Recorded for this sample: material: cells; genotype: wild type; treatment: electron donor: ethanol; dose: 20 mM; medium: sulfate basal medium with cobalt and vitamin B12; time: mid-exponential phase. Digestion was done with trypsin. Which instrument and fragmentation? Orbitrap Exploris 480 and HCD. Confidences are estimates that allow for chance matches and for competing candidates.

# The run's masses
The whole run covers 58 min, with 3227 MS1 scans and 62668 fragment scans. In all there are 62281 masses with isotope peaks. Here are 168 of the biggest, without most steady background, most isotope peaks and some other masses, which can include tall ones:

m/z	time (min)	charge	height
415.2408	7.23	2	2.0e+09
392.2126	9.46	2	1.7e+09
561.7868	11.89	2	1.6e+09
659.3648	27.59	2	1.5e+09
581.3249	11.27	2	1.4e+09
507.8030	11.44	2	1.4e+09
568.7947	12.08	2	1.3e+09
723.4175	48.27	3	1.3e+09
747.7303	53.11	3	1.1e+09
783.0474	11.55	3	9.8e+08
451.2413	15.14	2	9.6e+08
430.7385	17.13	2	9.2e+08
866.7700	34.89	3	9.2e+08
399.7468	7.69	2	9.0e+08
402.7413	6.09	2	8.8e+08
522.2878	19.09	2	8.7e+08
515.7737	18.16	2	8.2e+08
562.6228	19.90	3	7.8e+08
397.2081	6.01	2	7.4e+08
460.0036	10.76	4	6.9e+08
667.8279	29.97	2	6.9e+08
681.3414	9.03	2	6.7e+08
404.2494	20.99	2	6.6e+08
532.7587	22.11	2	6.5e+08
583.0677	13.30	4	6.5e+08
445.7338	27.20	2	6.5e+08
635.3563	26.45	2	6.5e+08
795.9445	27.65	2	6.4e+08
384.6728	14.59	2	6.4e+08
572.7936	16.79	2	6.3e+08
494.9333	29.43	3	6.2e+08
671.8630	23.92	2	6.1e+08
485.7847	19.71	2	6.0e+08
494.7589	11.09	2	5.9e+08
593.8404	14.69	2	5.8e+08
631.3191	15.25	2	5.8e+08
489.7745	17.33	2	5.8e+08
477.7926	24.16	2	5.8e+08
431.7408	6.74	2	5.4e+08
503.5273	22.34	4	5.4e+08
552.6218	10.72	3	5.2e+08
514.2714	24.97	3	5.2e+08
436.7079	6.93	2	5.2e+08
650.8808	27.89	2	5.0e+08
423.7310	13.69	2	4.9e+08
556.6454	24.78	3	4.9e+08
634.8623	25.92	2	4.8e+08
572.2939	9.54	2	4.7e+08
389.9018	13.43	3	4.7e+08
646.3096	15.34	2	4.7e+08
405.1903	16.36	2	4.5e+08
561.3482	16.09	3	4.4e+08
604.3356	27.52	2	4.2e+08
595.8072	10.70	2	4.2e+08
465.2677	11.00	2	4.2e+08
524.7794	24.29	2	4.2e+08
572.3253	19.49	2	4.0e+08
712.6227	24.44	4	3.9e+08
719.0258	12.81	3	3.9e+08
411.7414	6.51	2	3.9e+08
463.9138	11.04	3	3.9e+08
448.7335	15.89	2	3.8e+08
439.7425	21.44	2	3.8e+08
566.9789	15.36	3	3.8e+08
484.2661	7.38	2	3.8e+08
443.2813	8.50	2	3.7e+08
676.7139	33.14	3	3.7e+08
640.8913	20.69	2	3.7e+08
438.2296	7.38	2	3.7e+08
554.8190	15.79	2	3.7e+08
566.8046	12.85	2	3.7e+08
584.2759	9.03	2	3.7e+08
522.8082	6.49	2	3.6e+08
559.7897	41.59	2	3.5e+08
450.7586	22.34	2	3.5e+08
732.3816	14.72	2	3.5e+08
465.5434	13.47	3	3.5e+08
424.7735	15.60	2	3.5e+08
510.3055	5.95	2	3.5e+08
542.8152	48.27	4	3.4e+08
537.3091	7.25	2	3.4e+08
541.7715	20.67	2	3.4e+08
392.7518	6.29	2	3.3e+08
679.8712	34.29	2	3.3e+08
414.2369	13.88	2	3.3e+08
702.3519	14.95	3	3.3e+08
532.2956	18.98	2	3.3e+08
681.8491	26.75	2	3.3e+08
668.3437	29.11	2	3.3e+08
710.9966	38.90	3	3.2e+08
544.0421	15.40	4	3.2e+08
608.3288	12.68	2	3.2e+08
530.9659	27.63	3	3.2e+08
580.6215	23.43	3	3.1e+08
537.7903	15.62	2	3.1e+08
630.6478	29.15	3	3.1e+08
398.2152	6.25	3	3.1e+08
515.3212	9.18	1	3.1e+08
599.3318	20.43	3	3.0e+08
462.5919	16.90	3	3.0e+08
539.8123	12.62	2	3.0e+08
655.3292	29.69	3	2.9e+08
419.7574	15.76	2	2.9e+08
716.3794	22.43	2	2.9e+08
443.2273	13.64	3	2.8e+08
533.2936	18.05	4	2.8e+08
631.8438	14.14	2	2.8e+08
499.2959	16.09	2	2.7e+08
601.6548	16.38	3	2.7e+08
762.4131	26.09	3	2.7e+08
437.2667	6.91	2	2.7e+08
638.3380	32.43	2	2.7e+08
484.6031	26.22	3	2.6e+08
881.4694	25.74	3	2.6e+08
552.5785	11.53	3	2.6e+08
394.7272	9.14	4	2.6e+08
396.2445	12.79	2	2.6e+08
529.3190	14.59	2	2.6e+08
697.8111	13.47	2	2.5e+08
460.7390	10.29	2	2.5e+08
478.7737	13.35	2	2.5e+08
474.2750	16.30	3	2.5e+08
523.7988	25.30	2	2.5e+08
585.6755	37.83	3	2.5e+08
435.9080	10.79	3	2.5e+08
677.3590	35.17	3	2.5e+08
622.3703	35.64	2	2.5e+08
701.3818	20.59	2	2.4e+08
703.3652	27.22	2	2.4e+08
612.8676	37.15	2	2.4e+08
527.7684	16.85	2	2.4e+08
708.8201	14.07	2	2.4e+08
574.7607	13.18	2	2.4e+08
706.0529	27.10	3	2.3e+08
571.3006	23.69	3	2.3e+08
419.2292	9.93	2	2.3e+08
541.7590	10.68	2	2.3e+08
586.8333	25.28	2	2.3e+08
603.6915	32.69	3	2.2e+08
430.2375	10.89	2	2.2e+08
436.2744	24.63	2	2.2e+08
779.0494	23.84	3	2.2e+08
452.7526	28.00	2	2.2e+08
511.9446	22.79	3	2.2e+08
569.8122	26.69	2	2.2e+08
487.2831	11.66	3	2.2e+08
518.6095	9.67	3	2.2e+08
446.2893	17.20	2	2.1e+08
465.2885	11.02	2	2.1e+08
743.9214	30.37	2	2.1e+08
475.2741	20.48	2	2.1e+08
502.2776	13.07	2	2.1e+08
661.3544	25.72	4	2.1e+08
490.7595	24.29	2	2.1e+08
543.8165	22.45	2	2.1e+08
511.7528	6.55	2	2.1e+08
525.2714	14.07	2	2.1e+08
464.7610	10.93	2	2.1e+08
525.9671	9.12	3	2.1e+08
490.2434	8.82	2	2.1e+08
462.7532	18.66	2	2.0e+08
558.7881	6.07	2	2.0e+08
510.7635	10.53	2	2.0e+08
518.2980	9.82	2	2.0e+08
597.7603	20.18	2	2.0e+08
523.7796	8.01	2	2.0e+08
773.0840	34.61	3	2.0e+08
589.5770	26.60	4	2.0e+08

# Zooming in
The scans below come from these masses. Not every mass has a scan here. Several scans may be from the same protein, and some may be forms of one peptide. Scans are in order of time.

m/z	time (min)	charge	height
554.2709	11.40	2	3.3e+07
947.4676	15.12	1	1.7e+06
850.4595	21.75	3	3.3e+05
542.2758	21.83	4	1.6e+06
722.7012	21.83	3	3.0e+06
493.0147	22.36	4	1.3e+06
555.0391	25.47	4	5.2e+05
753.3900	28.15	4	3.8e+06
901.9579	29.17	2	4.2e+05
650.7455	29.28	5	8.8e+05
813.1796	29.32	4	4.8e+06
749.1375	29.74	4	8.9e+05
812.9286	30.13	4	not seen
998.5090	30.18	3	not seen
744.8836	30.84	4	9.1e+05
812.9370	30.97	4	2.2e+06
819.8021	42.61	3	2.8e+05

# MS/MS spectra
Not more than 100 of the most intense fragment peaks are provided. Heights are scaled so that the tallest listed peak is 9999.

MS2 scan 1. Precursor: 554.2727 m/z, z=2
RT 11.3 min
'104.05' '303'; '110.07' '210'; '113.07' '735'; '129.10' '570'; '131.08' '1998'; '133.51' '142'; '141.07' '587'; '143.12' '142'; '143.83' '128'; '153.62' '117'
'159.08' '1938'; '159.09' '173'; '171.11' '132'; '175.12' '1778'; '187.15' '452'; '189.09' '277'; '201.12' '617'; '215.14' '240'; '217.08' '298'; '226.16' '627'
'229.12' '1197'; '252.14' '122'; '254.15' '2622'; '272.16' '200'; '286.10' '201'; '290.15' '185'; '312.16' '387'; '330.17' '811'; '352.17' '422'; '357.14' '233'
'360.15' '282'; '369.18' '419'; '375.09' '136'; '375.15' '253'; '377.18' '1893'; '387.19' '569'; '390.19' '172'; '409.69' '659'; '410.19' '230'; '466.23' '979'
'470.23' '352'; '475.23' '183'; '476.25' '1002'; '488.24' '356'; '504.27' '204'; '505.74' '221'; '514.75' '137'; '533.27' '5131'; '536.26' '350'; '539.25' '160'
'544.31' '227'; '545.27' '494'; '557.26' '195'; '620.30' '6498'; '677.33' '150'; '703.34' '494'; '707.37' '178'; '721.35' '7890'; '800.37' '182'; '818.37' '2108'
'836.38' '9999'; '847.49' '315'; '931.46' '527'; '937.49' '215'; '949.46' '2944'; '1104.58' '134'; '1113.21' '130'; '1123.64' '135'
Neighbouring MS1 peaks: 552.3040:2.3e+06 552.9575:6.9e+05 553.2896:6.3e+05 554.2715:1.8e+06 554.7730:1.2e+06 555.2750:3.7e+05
Annotated peaks: 131.08 [a2]; 141.07 [b2-H2O]; 159.08 [b2]; 175.12 [y1]; 187.15 [internal TL-CO]; 189.09 [internal TS]; 201.12 [internal LD-CO]; 215.14 [internal TL]; 217.08 [internal DT]; 229.12 [internal LD]; 254.15 [b3-H2O]; 272.16 [b3]; 290.15 [y2]; 312.16 [internal TLD-H2O]; 330.17 [internal TLD]; 352.17 [y7-H2O^2]; 369.18 [b4-H2O]; 377.18 [y3]; 387.19 [b4]; 409.69 [y8-H2O^2]; 466.23 [y9-H2O^2]; 470.23 [b5-H2O]; 475.23 [y9^2]; 476.25 [y4]; 488.24 [b5]; 533.27 [y5]; 545.27 [precursor-H2O^2]; 557.26 [b6-H2O]; 620.30 [y6]; 703.34 [y7-H2O]; 721.35 [y7]; 818.37 [y8-H2O]; 836.38 [y8]; 931.46 [y9-H2O]; 949.46 [y9]
Peptide: GTLDTSGVSDR
Confidence: 0.99
Source protein: Small ribosomal subunit protein uS12 (rpsL, A0A4P6HSS4, Solidesulfovibrio carbinolicus)

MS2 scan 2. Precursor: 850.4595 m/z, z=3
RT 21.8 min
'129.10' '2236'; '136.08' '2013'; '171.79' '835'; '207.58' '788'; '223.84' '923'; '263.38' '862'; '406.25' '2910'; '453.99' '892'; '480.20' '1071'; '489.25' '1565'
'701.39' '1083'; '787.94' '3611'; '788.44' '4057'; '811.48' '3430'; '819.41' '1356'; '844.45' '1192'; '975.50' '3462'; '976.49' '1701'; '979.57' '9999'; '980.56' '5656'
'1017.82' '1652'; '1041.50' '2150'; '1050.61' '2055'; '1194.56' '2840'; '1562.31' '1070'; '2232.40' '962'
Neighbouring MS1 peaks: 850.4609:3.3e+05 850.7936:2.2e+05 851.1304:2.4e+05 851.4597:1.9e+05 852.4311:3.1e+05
Annotated peaks: 136.08 [imm(Y)]; 406.25 [y8^2]; 787.94 [y16^2]; 788.44 [y16^2 M+1]; 811.48 [y8]; 975.50 [b9]; 979.57 [y10]; 1050.61 [y11]
Peptide: AKQYDGLAQPPQTTAPAPGQAALVR
Confidence: 0.60
Source protein: Response regulator (C3Y92_09775, A0A4P6HLD3, Solidesulfovibrio carbinolicus), if the peptide is right

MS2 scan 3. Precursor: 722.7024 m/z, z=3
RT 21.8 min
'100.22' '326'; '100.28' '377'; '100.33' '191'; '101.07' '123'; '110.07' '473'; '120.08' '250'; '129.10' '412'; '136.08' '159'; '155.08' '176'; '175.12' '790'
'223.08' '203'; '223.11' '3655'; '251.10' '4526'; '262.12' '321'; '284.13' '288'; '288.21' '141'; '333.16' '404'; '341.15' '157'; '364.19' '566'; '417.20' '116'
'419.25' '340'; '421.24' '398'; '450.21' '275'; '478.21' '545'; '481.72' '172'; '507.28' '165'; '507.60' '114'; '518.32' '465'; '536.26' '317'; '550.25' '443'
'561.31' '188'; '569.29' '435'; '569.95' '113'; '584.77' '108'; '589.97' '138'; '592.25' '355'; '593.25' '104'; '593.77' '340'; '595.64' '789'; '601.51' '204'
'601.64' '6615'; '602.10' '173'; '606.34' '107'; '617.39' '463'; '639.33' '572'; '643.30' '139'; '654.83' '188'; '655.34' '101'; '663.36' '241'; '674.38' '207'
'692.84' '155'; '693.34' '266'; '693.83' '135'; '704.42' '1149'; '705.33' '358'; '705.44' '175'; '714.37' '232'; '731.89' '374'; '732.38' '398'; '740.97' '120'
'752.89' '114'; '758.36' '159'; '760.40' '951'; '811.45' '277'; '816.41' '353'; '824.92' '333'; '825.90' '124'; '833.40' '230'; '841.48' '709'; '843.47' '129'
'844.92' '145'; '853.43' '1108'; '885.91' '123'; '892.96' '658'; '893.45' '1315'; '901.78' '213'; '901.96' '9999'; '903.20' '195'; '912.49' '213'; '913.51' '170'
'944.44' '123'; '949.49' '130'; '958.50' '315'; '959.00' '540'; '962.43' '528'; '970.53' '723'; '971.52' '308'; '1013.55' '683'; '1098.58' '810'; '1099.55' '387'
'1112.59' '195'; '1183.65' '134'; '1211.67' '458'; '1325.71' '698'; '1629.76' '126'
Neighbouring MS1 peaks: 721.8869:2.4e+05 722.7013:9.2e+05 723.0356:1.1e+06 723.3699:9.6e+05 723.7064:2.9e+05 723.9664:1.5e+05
Annotated peaks: 101.07 [imm(Q)]; 110.07 [imm(H)]; 136.08 [imm(Y)]; 155.08 [internal PG]; 175.12 [y1]; 223.11 [a2]; 251.10 [b2]; 284.13 [internal PGE]; 288.21 [y2]; 341.15 [internal PGEG]; 364.19 [b3]; 419.25 [y3]; 421.24 [y7^2]; 478.21 [internal PGEGH]; 518.32 [y4]; 592.25 [internal PGEGHN]; 601.64 [y16^3]; 606.34 [y10^2]; 617.39 [y5]; 639.33 [y17^3]; 663.36 [y11^2]; 704.42 [y6]; 731.89 [y12^2]; 732.38 [y12^2 M+1]; 760.40 [y13^2]; 816.41 [y14-NH3^2]; 824.92 [y14^2]; 841.48 [y7]; 844.92 [y15-NH3^2]; 853.43 [y15^2]; 892.96 [y16-H2O^2]; 893.45 [y16-NH3^2]; 901.96 [y16^2]; 949.49 [y17-H2O^2]; 958.50 [y17^2]; 959.00 [y17^2 M+1]; 970.53 [y8]; 1098.58 [y9]; 1211.67 [y10]; 1325.71 [y11]
Peptide: SYIPGEGHNLQEHSVVMIR
Confidence: 0.99
Source protein: Small ribosomal subunit protein uS12 (rpsL, A0A4P6HSS4, Solidesulfovibrio carbinolicus)

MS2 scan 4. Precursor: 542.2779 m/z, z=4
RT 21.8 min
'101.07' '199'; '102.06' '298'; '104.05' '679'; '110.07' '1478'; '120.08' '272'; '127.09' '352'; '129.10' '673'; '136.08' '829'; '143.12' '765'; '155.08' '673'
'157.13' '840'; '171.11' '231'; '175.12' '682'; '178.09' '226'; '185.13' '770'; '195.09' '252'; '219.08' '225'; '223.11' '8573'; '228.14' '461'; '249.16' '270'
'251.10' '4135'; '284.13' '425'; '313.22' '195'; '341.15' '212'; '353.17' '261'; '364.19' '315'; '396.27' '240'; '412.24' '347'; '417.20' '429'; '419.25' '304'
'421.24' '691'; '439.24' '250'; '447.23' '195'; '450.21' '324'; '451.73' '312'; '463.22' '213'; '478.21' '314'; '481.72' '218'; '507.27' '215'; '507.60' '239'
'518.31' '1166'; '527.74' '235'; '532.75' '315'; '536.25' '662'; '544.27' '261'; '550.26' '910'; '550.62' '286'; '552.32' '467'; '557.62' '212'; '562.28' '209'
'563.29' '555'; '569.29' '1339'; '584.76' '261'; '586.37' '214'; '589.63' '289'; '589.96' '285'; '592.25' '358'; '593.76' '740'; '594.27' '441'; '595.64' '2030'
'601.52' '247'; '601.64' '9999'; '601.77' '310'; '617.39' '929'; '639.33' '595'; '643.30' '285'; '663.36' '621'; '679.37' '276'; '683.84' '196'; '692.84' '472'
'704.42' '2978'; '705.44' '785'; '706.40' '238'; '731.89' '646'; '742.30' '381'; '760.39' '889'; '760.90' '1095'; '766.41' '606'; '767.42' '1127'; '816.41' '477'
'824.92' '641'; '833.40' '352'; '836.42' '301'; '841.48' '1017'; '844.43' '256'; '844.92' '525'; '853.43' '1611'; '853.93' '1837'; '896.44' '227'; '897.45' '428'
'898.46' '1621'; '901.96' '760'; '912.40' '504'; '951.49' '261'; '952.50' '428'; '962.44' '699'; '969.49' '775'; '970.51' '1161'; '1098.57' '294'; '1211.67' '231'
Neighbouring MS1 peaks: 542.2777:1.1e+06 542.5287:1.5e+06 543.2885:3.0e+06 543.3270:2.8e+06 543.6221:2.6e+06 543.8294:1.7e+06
The same neutral mass as scan 3, at another charge and at about the same time. Shared peaks include that scan's y11^2, y12^2, y13^2, y14^2, y15^2, y16^2, y16^3 and y17^3.
Annotated peaks: 101.07 [imm(Q)]; 102.06 [imm(E)]; 104.05 [imm(M)]; 110.07 [imm(H)]; 127.09 [internal PG-CO]; 136.08 [imm(Y)]; 155.08 [internal PG]; 175.12 [y1]; 195.09 [internal GH]; 223.11 [a2]; 228.14 [internal NL]; 251.10 [b2]; 284.13 [internal PGE]; 341.15 [internal PGEG]; 364.19 [b3]; 412.24 [y7-H2O^2]; 419.25 [y3]; 421.24 [y7^2]; 478.21 [internal PGEGH]; 507.27 [y13^3]; 518.31 [y4]; 550.26 [b15^3]; 569.29 [y15^3]; 592.25 [internal PGEGHN]; 601.64 [y16^3]; 617.39 [y5]; 639.33 [y17^3]; 663.36 [y11^2]; 704.42 [y6]; 731.89 [y12^2]; 760.39 [y13^2]; 760.90 [y13^2 M+1]; 816.41 [y14-NH3^2]; 824.92 [y14^2]; 841.48 [y7]; 844.43 [y15-H2O^2]; 844.92 [y15-NH3^2]; 853.43 [y15^2]; 853.93 [y15^2 M+1]; 901.96 [y16^2]; 952.50 [y8-H2O]; 970.51 [y8]; 1098.57 [y9]; 1211.67 [y10]
Peptide: SYIPGEGHNLQEHSVVMIR
Confidence: 0.99
Source protein: Small ribosomal subunit protein uS12 (rpsL, A0A4P6HSS4, Solidesulfovibrio carbinolicus)

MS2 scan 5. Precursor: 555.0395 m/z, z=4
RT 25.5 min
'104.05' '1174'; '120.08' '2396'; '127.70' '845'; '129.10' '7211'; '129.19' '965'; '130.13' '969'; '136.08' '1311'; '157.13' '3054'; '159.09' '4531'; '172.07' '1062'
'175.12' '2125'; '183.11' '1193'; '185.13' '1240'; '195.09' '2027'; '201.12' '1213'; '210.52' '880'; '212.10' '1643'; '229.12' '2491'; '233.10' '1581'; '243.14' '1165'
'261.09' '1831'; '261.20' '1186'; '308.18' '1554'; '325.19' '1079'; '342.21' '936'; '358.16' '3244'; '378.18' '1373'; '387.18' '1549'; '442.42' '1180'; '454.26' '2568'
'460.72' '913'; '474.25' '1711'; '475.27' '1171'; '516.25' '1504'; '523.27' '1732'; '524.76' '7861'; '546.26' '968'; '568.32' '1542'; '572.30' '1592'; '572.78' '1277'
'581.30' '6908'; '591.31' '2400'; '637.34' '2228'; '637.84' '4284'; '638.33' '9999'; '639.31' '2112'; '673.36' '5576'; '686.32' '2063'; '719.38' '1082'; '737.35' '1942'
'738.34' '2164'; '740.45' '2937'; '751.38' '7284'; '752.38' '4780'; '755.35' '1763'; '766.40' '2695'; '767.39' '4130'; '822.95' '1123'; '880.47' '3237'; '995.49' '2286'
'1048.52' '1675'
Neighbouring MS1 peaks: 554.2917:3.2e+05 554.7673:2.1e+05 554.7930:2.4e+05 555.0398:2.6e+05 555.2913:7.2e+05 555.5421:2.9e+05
Annotated peaks: 104.05 [imm(M)]; 175.12 [y1]; 233.10 [a2]; 261.09 [b2]; 325.19 [internal PNI]; 454.26 [y4]; 516.25 [y9-NH3^2]; 524.76 [y9^2]; 572.30 [y10-H2O^2]; 572.78 [y10-NH3^2]; 581.30 [y10^2]; 591.31 [y5]; 637.84 [y11^2]; 673.36 [y12^2]; 686.32 [b6]; 719.38 [y6]; 755.35 [b7-H2O]; 766.40 [y14^2]; 822.95 [y15^2]; 1048.52 [y9]
Peptide: METPNISVAILTNNQHHAAR
Confidence: 0.99
Source protein: Response regulator (C3Y92_09775, A0A4P6HLD3, Solidesulfovibrio carbinolicus)

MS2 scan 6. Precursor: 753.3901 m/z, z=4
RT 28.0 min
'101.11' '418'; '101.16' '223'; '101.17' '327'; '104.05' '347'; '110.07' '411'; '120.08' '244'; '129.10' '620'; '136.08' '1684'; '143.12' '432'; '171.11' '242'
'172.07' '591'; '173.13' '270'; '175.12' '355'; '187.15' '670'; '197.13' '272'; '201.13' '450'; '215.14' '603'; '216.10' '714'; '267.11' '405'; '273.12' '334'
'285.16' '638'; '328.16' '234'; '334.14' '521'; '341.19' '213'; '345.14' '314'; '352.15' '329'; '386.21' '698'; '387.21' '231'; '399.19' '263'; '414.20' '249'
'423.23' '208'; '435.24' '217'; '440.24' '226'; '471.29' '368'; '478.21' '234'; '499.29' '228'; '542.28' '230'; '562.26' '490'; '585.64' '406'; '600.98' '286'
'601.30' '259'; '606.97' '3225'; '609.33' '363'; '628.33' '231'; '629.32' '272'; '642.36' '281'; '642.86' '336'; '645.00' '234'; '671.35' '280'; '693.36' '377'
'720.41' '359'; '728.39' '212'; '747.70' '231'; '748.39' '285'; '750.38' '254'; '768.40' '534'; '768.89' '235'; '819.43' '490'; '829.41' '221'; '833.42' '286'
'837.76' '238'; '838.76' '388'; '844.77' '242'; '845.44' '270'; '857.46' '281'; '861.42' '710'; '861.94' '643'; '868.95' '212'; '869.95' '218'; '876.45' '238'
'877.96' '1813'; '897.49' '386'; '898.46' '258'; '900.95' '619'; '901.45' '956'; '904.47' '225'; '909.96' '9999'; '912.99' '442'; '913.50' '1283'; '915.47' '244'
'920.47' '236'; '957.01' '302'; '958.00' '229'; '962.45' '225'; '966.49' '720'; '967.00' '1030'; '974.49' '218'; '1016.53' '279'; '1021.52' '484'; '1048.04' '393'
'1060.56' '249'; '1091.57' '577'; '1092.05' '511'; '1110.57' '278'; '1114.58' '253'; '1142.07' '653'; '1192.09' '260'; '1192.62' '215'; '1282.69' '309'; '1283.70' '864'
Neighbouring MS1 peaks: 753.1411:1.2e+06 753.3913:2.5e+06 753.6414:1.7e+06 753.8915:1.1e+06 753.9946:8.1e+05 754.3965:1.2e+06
Annotated peaks: 104.05 [imm(M)]; 110.07 [imm(H)]; 136.08 [imm(Y)]; 143.12 [internal GI-CO]; 171.11 [internal GI]; 172.07 [internal NG]; 173.13 [internal VT-CO]; 175.12 [y1]; 187.15 [a2]; 197.13 [b2-H2O]; 201.13 [internal VT]; 215.14 [b2]; 216.10 [internal TN]; 267.11 [internal EH]; 273.12 [internal TNG]; 285.16 [internal NGI]; 334.14 [internal TSY-H2O]; 352.15 [internal TSY]; 386.21 [b4]; 414.20 [internal NGIE]; 435.24 [y3]; 471.29 [a5]; 478.21 [internal PGEGH]; 499.29 [b5]; 606.97 [y16^3]; 628.33 [b6]; 671.35 [y11^2]; 720.41 [y6]; 768.40 [y13^2]; 837.76 [y22^3]; 857.46 [y7]; 861.42 [y15^2]; 877.96 [y16-CH4SO^2]; 897.49 [b9-H2O]; 898.46 [b9-NH3]; 900.95 [y16-H2O^2]; 901.45 [y16-NH3^2]; 909.96 [y16^2]; 915.47 [b9]; 958.00 [y17-NH3^2]; 966.49 [y17^2]; 967.00 [y17^2 M+1]; 1048.04 [y18^2]; 1060.56 [b10-H2O]; 1091.57 [y19^2]; 1114.58 [y9]; 1142.07 [y20^2]
Peptide: LTNGIEVTSYIPGEGHNLQEHSVVM[Oxidation]IR with an M+1 precursor
Confidence: 0.95
Source protein: Small ribosomal subunit protein uS12 (rpsL, A0A4P6HSS4, Solidesulfovibrio carbinolicus)

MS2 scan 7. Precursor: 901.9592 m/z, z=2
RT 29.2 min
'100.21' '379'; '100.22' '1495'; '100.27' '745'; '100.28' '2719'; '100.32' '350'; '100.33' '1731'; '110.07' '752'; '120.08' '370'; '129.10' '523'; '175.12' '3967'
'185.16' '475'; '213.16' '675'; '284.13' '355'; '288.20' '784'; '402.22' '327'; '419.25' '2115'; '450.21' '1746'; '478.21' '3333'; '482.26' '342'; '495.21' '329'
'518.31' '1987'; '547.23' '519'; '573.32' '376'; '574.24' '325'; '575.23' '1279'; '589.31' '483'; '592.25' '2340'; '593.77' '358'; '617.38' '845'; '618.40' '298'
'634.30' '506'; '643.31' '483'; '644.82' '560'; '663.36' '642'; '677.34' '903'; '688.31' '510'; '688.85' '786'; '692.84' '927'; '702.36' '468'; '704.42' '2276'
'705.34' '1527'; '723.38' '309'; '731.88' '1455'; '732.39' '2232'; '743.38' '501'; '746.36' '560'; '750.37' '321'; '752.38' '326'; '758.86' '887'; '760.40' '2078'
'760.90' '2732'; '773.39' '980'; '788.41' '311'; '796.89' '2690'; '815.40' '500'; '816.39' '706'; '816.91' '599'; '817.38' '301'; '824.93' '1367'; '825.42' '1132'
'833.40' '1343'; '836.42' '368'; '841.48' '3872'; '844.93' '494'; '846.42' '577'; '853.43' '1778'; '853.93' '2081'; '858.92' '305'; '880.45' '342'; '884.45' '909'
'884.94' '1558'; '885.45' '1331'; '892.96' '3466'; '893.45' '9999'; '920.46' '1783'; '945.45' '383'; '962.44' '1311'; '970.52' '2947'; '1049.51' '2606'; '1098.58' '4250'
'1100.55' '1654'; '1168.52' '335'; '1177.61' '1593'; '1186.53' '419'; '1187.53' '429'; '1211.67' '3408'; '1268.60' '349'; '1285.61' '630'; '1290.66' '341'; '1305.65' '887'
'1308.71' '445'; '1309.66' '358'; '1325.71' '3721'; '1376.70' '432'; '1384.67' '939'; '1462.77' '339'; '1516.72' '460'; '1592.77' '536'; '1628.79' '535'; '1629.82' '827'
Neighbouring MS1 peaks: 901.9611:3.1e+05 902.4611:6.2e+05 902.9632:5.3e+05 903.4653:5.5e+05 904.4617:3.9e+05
Relative to scan 4, the neutral mass is about 363.18 Da lighter. The peaks in common include that scan's y8, y9, y10, y11^2, y12^2, y13^2, y14^2 and y15^2.
Annotated peaks: 110.07 [imm(H)]; 175.12 [y1]; 284.13 [b3]; 288.20 [y2]; 402.22 [y3-NH3]; 419.25 [y3]; 450.21 [a5]; 478.21 [b5]; 518.31 [y4]; 574.24 [b6-H2O]; 575.23 [b6-NH3]; 592.25 [b6]; 593.77 [b11^2]; 617.38 [y5]; 634.30 [b12-H2O^2]; 643.31 [b12^2]; 663.36 [y11^2]; 677.34 [a7]; 688.31 [b7-NH3]; 692.84 [b13^2]; 704.42 [y6]; 705.34 [b7]; 723.38 [y12-NH3^2]; 731.88 [y12^2]; 760.40 [y13^2]; 760.90 [y13^2 M+1]; 824.93 [y14^2]; 833.40 [b8]; 841.48 [y7]; 853.43 [y15^2]; 853.93 [y15^2 M+1]; 892.96 [precursor-H2O^2]; 893.45 [precursor-NH3^2]; 962.44 [b9]; 970.52 [y8]; 1098.58 [y9]; 1168.52 [b11-H2O]; 1186.53 [b11]; 1187.53 [b11 M+1]; 1211.67 [y10]; 1285.61 [b12]; 1325.71 [y11]; 1384.67 [b13]; 1462.77 [y12]; 1628.79 [b15]
Peptide: PGEGHNLQEHSVVMIR
Confidence: 0.99
Source protein: Small ribosomal subunit protein uS12 (rpsL, A0A4P6HSS4, Solidesulfovibrio carbinolicus)

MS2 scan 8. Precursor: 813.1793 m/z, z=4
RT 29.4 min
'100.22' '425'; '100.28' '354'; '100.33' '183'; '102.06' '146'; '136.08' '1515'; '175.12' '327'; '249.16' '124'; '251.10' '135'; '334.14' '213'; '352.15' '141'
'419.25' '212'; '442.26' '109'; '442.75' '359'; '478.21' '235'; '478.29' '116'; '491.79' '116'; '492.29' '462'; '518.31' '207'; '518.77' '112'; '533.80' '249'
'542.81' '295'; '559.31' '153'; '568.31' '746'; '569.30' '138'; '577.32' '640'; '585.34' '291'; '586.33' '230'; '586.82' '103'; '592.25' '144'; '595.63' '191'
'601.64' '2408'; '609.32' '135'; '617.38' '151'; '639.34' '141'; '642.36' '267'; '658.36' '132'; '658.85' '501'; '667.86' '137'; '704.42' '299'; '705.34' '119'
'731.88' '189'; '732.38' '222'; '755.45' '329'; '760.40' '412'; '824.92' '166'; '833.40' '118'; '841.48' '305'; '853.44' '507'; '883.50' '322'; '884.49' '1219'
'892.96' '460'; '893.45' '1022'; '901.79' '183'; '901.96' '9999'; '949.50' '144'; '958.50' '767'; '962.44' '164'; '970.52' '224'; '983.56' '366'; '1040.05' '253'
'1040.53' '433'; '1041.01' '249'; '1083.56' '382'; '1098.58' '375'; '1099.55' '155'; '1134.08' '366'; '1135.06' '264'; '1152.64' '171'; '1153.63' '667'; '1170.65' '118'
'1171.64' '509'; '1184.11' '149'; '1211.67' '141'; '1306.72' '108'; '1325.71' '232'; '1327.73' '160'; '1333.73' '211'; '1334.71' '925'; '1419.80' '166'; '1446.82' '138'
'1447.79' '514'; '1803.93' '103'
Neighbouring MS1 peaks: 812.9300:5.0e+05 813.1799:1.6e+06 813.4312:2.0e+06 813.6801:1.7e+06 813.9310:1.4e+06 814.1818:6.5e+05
Compared with scan 3, this peptide measures about 1083.60 Da heavier. The peaks in common include scan 3's y12^2, y13^2, y14^2, y15^2, y16^2, y16^3, y17^2 and y17^3. Shifted by that mass: that scan's b2 to 1334.71 (b12 here), b3 to 1447.79 (b13 here).
Annotated peaks: 102.06 [imm(E)]; 136.08 [imm(Y)]; 175.12 [y1]; 251.10 [internal SY]; 334.14 [internal TSY-H2O]; 352.15 [internal TSY]; 419.25 [y3]; 442.75 [b8^2]; 478.21 [internal PGEGH]; 492.29 [b9^2]; 518.31 [y4]; 533.80 [b10-H2O^2]; 542.81 [b10^2]; 568.31 [b5-NH3]; 569.30 [y15^3]; 577.32 [b11-H2O^2]; 585.34 [b5]; 586.33 [b11^2]; 592.25 [internal PGEGHN]; 601.64 [y16^3]; 617.38 [y5]; 639.34 [y17^3]; 642.36 [b6]; 658.85 [b12-H2O^2]; 667.86 [b12^2]; 704.42 [y6]; 731.88 [y12^2]; 732.38 [y12^2 M+1]; 755.45 [b7]; 760.40 [y13^2]; 824.92 [y14^2]; 841.48 [y7]; 853.44 [y15^2]; 884.49 [b8]; 892.96 [y16-H2O^2]; 893.45 [y16-NH3^2]; 901.96 [y16^2]; 949.50 [y17-H2O^2]; 958.50 [y17^2]; 970.52 [y8]; 983.56 [b9]; 1040.05 [y18^2]; 1083.56 [y19^2]; 1098.58 [y9]; 1134.08 [y20^2]; 1153.63 [b11-H2O]; 1171.64 [b11]; 1211.67 [y10]; 1325.71 [y11]; 1334.71 [b12]; 1419.80 [a13]; 1447.79 [b13]
Peptide: VRLTN[Deamidated]GIEVTSYIPGEGHNLQEHSVVMIR
Confidence: 0.95
Source protein: Small ribosomal subunit protein uS12 (rpsL, A0A4P6HSS4, Solidesulfovibrio carbinolicus)

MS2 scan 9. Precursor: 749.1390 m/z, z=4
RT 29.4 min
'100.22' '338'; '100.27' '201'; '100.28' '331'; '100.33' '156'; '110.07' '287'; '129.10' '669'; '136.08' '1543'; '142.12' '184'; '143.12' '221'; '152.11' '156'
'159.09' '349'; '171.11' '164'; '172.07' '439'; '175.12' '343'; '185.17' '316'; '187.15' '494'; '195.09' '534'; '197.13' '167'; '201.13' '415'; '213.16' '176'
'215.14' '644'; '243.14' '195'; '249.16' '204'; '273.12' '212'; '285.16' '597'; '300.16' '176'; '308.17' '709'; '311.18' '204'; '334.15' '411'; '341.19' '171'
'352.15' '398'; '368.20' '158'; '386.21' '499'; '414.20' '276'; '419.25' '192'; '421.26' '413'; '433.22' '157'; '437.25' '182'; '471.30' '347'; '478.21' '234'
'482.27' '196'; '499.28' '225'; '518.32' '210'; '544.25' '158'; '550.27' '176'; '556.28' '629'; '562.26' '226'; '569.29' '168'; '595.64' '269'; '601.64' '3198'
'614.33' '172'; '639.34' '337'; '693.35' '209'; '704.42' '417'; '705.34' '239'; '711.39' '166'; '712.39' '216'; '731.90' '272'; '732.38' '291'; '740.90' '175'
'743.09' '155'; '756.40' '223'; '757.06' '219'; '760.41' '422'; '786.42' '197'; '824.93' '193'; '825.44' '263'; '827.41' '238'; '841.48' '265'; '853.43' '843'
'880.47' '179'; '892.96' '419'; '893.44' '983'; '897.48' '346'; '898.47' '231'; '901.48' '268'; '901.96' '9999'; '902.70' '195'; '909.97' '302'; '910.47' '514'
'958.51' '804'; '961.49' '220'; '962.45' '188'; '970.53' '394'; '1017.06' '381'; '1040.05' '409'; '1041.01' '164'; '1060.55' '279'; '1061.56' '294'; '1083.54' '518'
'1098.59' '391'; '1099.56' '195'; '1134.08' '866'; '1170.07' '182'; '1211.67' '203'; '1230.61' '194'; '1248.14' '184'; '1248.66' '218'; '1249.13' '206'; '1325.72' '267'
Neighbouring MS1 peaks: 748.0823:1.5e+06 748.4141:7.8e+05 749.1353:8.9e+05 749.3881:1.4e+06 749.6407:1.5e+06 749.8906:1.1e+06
Relative to scan 3, the neutral mass is about 827.44 Da heavier. Recurring here: scan 3's y12^2, y13^2, y14^2, y15^2, y16^2, y16^3, y17^2 and y17^3.
Annotated peaks: 110.07 [imm(H)]; 136.08 [imm(Y)]; 143.12 [internal GI-CO]; 171.11 [internal GI]; 172.07 [internal NG]; 175.12 [y1]; 187.15 [a2]; 195.09 [internal GH]; 197.13 [b2-H2O]; 201.13 [internal VT]; 215.14 [b2]; 243.14 [internal IE]; 273.12 [internal TNG]; 285.16 [internal NGI]; 300.16 [internal GIE]; 311.18 [b3-H2O]; 334.15 [internal TSY-H2O]; 352.15 [internal TSY]; 368.20 [b4-H2O]; 386.21 [b4]; 414.20 [internal NGIE]; 419.25 [y3]; 471.30 [a5]; 482.27 [b5-NH3]; 499.28 [b5]; 518.32 [y4]; 569.29 [y15^3]; 601.64 [y16^3]; 639.34 [y17^3]; 704.42 [y6]; 731.90 [y12^2]; 756.40 [y20^3]; 760.41 [y13^2]; 824.93 [y14^2]; 825.44 [y14^2 M+1]; 841.48 [y7]; 853.43 [y15^2]; 892.96 [y16-H2O^2]; 893.44 [y16-NH3^2]; 897.48 [b9-H2O]; 898.47 [b9-NH3]; 901.96 [y16^2]; 958.51 [y17^2]; 970.53 [y8]; 1040.05 [y18^2]; 1060.55 [b10-H2O]; 1083.54 [y19^2]; 1098.59 [y9]; 1134.08 [y20^2]; 1211.67 [y10]; 1248.14 [y22^2]; 1325.72 [y11]
Peptide: LTNGIEVTSYIPGEGHNLQEHSVVMIR
Confidence: 0.99
Source protein: Small ribosomal subunit protein uS12 (rpsL, A0A4P6HSS4, Solidesulfovibrio carbinolicus)

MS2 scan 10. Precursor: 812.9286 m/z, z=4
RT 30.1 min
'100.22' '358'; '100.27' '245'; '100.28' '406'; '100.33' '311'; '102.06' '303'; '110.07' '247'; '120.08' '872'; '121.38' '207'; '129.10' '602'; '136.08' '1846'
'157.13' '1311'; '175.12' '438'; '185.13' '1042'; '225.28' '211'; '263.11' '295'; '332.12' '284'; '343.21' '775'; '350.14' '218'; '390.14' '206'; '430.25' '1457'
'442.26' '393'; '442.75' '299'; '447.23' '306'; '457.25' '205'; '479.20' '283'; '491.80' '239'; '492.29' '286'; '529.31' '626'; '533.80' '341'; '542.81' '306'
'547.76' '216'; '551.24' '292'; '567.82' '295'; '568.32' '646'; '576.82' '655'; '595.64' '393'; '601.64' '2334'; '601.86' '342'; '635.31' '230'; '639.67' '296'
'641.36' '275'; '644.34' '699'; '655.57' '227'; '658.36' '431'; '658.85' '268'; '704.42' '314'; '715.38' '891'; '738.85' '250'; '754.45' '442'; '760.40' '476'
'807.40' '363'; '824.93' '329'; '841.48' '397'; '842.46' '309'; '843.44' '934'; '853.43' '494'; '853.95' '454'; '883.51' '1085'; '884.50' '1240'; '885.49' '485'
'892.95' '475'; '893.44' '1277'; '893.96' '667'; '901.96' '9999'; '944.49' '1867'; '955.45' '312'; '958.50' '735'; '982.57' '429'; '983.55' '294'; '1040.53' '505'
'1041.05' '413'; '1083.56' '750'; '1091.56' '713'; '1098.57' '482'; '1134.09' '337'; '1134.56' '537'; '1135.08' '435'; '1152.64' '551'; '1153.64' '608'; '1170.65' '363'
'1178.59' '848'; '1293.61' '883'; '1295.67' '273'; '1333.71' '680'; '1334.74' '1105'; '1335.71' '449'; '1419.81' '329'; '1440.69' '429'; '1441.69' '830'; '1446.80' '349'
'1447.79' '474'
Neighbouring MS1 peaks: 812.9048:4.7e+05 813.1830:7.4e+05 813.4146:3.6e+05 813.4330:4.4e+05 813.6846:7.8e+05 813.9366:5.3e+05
Compared with scan 8, this peptide measures about 1.00 Da lighter. The peaks in common include that scan's y13^2, y14^2, y15^2, y16^2, y16^3, y17^2, y19^2 and y20^2. Shifted by that mass, divided by the ion's charge: that scan's b6 to 641.36, b7 to 754.45, b8^2 to 442.26, b9 to 982.57, b9^2 to 491.80.
Annotated peaks: 102.06 [imm(E)]; 110.07 [imm(H)]; 120.08 [b2-NH3^2]; 136.08 [imm(Y)]; 175.12 [y1]; 442.26 [b8^2]; 491.80 [b9^2]; 492.29 [b9^2 M+1]; 533.80 [b10-NH3^2]; 576.82 [b11-H2O^2]; 601.64 [y16^3]; 641.36 [b6]; 658.36 [b12-H2O^2]; 658.85 [b12-NH3^2]; 704.42 [y6]; 715.38 [b13-NH3^2]; 754.45 [b7]; 760.40 [y13^2]; 824.93 [y14^2]; 841.48 [y7]; 853.43 [y15^2]; 883.51 [b8]; 892.95 [y16-H2O^2]; 893.44 [y16-NH3^2]; 893.96 [b17^2]; 901.96 [y16^2]; 958.50 [y17^2]; 982.57 [b9]; 1083.56 [y19^2]; 1098.57 [y9]; 1134.09 [y20^2]; 1152.64 [b11-H2O]; 1153.64 [b11-NH3]; 1170.65 [b11]; 1295.67 [y23-H2O^2]; 1333.71 [b12]; 1446.80 [b13]; 1447.79 [b13 M+1]
Peptide: VRLTNGIEVTSYIPGEGHNLQEHSVVMIR
Confidence: 0.99
Source protein: Small ribosomal subunit protein uS12 (rpsL, A0A4P6HSS4, Solidesulfovibrio carbinolicus)

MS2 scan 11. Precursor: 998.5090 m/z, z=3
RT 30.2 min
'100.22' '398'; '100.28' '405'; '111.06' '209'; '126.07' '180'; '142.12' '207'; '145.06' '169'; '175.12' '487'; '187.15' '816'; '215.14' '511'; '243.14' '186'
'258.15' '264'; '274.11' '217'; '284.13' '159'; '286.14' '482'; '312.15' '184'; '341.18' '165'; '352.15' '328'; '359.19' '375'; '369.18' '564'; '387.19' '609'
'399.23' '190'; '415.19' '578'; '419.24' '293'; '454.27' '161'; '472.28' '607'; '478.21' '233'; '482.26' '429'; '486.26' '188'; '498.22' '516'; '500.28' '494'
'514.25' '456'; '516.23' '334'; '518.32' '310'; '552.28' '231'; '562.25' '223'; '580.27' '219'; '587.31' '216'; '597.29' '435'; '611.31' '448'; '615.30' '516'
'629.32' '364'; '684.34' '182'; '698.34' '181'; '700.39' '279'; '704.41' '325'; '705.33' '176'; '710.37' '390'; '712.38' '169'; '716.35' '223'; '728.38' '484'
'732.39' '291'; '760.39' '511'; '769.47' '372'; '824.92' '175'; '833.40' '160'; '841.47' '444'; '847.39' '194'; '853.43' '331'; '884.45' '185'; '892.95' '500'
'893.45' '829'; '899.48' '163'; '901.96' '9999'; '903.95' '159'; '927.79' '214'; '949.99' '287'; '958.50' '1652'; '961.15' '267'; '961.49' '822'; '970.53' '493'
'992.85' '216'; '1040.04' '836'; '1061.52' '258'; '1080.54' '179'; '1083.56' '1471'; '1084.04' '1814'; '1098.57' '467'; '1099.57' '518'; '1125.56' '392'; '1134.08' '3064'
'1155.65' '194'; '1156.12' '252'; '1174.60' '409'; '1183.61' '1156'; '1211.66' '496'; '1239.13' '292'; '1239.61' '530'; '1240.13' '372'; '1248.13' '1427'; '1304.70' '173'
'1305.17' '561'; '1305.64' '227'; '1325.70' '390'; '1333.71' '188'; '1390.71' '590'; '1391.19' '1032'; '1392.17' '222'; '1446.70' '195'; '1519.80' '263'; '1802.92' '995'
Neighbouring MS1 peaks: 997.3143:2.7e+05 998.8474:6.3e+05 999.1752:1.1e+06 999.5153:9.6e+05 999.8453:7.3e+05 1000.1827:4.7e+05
The same neutral mass as scan 9, in a different charge state. Shared peaks include that scan's y14^2, y15^2, y16^2, y17^2, y18^2, y19^2, y20^2 and y22^2.
Annotated peaks: 175.12 [y1]; 187.15 [a2]; 215.14 [b2]; 243.14 [internal IE]; 284.13 [internal PGE]; 312.15 [b3-NH3]; 352.15 [internal TSY]; 369.18 [b4-NH3]; 399.23 [internal GIEV]; 419.24 [y3]; 478.21 [internal PGEGH]; 482.26 [b5-NH3]; 518.32 [y4]; 611.31 [b6-NH3]; 704.41 [y6]; 710.37 [b7-NH3]; 760.39 [y13^2]; 824.92 [y14^2]; 841.47 [y7]; 853.43 [y15^2]; 892.95 [y16-H2O^2]; 893.45 [y16-NH3^2]; 901.96 [y16^2]; 949.99 [y17-NH3^2]; 958.50 [y17^2]; 970.53 [y8]; 992.85 [precursor-NH3^3]; 1040.04 [y18^2]; 1061.52 [b10-NH3]; 1083.56 [y19^2]; 1098.57 [y9]; 1099.57 [y9 M+1]; 1125.56 [y20-NH3^2]; 1134.08 [y20^2]; 1174.60 [b11-NH3]; 1183.61 [y21^2]; 1211.66 [y10]; 1239.13 [y22-H2O^2]; 1239.61 [y22-NH3^2]; 1248.13 [y22^2]; 1325.70 [y11]; 1519.80 [y13]; 1802.92 [y16]
Peptide: LTNGIEVTSYIPGEGHNLQEHSVVMIR
Confidence: 0.90
Source protein: Small ribosomal subunit protein uS12 (rpsL, A0A4P6HSS4, Solidesulfovibrio carbinolicus)

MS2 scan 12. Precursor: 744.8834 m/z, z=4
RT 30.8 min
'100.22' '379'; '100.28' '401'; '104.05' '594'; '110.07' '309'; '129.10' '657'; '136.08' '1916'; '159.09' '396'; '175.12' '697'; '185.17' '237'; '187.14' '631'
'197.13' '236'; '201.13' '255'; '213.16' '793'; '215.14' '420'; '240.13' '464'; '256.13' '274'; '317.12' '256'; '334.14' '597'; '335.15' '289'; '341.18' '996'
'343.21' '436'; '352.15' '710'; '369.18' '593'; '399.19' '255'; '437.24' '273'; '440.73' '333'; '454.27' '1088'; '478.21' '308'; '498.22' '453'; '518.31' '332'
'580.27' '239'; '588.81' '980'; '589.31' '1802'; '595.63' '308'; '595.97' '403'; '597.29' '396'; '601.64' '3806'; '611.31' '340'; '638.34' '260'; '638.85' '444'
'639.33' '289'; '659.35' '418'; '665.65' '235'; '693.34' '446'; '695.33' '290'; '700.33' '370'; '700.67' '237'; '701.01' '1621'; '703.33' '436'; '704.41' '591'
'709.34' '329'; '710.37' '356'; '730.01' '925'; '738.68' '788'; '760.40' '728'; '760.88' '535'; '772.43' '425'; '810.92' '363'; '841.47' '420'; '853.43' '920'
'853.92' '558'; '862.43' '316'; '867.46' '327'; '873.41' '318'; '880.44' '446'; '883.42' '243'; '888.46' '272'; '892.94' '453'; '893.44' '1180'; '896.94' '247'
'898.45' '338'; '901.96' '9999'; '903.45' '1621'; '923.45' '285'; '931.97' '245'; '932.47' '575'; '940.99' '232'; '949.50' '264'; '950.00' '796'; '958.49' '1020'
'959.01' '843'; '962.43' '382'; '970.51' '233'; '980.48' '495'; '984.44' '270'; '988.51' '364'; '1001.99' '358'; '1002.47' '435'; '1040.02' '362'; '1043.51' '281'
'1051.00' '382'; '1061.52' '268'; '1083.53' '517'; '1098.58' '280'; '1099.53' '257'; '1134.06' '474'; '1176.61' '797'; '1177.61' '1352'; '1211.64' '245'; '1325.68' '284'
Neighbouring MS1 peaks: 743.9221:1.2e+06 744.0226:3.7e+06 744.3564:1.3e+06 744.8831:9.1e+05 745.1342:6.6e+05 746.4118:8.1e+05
Relative to scan 11, the neutral mass is about 17.00 Da lighter. Shared peaks include scan 11's y10, y11, y13^2, y15^2, y16^2, y17^2, y19^2 and y20^2.
Annotated peaks: 104.05 [imm(M)]; 110.07 [imm(H)]; 136.08 [imm(Y)]; 175.12 [y1]; 187.14 [a2]; 197.13 [b2-H2O]; 201.13 [internal VT]; 215.14 [b2]; 341.18 [a4]; 352.15 [b4-NH3]; 369.18 [b4]; 478.21 [internal PGEGH]; 518.31 [y4]; 601.64 [y16^3]; 611.31 [b6]; 639.33 [y17^3]; 693.34 [b7-NH3]; 704.41 [y6]; 710.37 [b7]; 760.40 [y13^2]; 841.47 [y7]; 853.43 [y15^2]; 880.44 [b9-H2O]; 883.42 [b17^2]; 892.94 [y16-H2O^2]; 893.44 [y16-NH3^2]; 898.45 [b9]; 901.96 [y16^2]; 949.50 [y17-H2O^2]; 958.49 [y17^2]; 970.51 [y8]; 1040.02 [y18^2]; 1043.51 [b10-H2O]; 1061.52 [b10]; 1083.53 [y19^2]; 1098.58 [y9]; 1134.06 [y20^2]; 1211.64 [y10]; 1325.68 [y11]
Peptide: LTN[Ammonia-loss]GIEVTSYIPGEGHNLQEHSVVMIR
Confidence: 0.75
Source protein: Small ribosomal subunit protein uS12 (rpsL, A0A4P6HSS4, Solidesulfovibrio carbinolicus), if the peptide is right

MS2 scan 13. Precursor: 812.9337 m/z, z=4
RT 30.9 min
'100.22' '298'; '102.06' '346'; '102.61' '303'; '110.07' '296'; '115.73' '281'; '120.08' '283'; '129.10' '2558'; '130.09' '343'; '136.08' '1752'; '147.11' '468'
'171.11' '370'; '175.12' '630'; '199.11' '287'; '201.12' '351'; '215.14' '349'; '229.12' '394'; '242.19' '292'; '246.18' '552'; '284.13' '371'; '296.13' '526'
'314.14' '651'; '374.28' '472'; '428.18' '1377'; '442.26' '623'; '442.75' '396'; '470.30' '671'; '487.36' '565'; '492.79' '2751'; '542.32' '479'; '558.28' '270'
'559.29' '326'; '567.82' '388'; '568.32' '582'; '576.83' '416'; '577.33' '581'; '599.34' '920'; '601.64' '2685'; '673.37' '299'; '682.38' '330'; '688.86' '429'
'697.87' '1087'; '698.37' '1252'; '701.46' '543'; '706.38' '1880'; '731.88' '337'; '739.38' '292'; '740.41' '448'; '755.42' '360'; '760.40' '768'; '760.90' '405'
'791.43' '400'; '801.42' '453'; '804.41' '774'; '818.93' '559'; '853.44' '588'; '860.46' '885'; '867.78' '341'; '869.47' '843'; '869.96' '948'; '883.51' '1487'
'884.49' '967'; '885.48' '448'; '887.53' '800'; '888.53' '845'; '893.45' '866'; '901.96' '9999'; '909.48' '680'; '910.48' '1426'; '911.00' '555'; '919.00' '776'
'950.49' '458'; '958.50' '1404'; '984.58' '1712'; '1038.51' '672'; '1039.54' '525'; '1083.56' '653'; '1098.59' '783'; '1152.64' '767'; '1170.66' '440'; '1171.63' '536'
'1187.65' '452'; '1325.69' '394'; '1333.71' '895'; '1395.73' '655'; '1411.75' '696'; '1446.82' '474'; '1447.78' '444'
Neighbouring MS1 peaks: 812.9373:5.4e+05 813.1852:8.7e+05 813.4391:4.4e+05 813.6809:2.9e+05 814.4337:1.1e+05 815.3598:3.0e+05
Same precursor as scan 10. The peaks in common include scan 10's y1, y9, y13^2, y15^2, y16^2, y16^3, y17^2 and y19^2.
Annotated peaks: 102.06 [imm(E)]; 110.07 [imm(H)]; 120.08 [b2-NH3^2]; 136.08 [imm(Y)]; 175.12 [y1]; 284.13 [internal PGE]; 442.26 [b8^2]; 470.30 [b4]; 542.32 [b10^2]; 576.83 [b11-H2O^2]; 577.33 [b11-NH3^2]; 601.64 [y16^3]; 731.88 [y12^2]; 760.40 [y13^2]; 853.44 [y15^2]; 883.51 [b8]; 885.48 [b17-NH3^2]; 893.45 [y16-NH3^2]; 901.96 [y16^2]; 958.50 [y17^2]; 1083.56 [y19^2]; 1098.59 [y9]; 1152.64 [b11-H2O]; 1170.66 [b11]; 1325.69 [y11]; 1333.71 [b12]; 1446.82 [b13]
Peptide: VRLTNGIEVTSYIPGEGHNLQEHSVVMIR
Confidence: 0.90
Source protein: Small ribosomal subunit protein uS12 (rpsL, A0A4P6HSS4, Solidesulfovibrio carbinolicus)

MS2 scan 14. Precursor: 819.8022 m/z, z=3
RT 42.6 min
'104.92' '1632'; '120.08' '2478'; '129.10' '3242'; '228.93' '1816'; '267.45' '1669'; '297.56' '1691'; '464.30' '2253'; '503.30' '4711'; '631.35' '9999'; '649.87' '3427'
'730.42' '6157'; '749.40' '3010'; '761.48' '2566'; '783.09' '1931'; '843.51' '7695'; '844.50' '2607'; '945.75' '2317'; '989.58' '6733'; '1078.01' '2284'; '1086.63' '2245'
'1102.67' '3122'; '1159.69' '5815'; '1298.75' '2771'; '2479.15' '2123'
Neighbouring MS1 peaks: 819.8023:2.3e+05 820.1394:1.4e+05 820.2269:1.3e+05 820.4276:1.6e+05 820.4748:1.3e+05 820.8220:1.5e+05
Annotated peaks: 464.30 [b4]; 503.30 [y5]; 631.35 [y6]; 649.87 [y13^2]; 730.42 [y7]; 749.40 [b15-H2O^2]; 761.48 [b7]; 843.51 [y8]; 989.58 [b9]; 1086.63 [y11]; 1102.67 [b10]; 1159.69 [b11]
Peptide: RPPLPSLLDLGPDSGVLVQGLTGR
Confidence: 0.90
Source protein: Succinyl-CoA synthetase subunit beta (C3Y92_08670, A0A4P6HJB6, Solidesulfovibrio carbinolicus)

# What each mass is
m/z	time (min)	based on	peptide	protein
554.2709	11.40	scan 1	GTLDTSGVSDR	rpsL
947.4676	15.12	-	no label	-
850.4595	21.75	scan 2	AKQYDGLAQPPQTTAPAPGQAALVR (uncertain)	Response regulator (A0A4P6HLD3), if the peptide is right
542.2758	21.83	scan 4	SYIPGEGHNLQEHSVVMIR	rpsL
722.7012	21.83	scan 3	SYIPGEGHNLQEHSVVMIR	rpsL
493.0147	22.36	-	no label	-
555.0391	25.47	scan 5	METPNISVAILTNNQHHAAR	Response regulator (A0A4P6HLD3)
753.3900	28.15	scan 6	LTNGIEVTSYIPGEGHNLQEHSVVM[Oxidation]IR with an M+1 precursor	rpsL
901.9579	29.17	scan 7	PGEGHNLQEHSVVMIR	rpsL
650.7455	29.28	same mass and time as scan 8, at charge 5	VRLTN[Deamidated]GIEVTSYIPGEGHNLQEHSVVMIR	rpsL
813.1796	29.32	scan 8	VRLTN[Deamidated]GIEVTSYIPGEGHNLQEHSVVMIR	rpsL
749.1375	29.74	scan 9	LTNGIEVTSYIPGEGHNLQEHSVVMIR	rpsL
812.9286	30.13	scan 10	VRLTNGIEVTSYIPGEGHNLQEHSVVMIR	rpsL
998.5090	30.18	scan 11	LTNGIEVTSYIPGEGHNLQEHSVVMIR	rpsL
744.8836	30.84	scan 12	LTN[Ammonia-loss]GIEVTSYIPGEGHNLQEHSVVMIR (uncertain)	rpsL, if the peptide is right
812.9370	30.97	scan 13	VRLTNGIEVTSYIPGEGHNLQEHSVVMIR	rpsL
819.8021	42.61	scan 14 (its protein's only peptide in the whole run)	RPPLPSLLDLGPDSGVLVQGLTGR	Succinyl-CoA synthetase subunit beta (A0A4P6HJB6) (rests on one peptide)

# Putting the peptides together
- Scans 1, 3, 4, 6, 7, 8, 9, 10, 11 and 13: 5 peptides of Small ribosomal subunit protein uS12 (rpsL, A0A4P6HSS4, Solidesulfovibrio carbinolicus). These scans cover residues 55-83 and 100-110 of its 123 residues. Scan 12 may belong here too.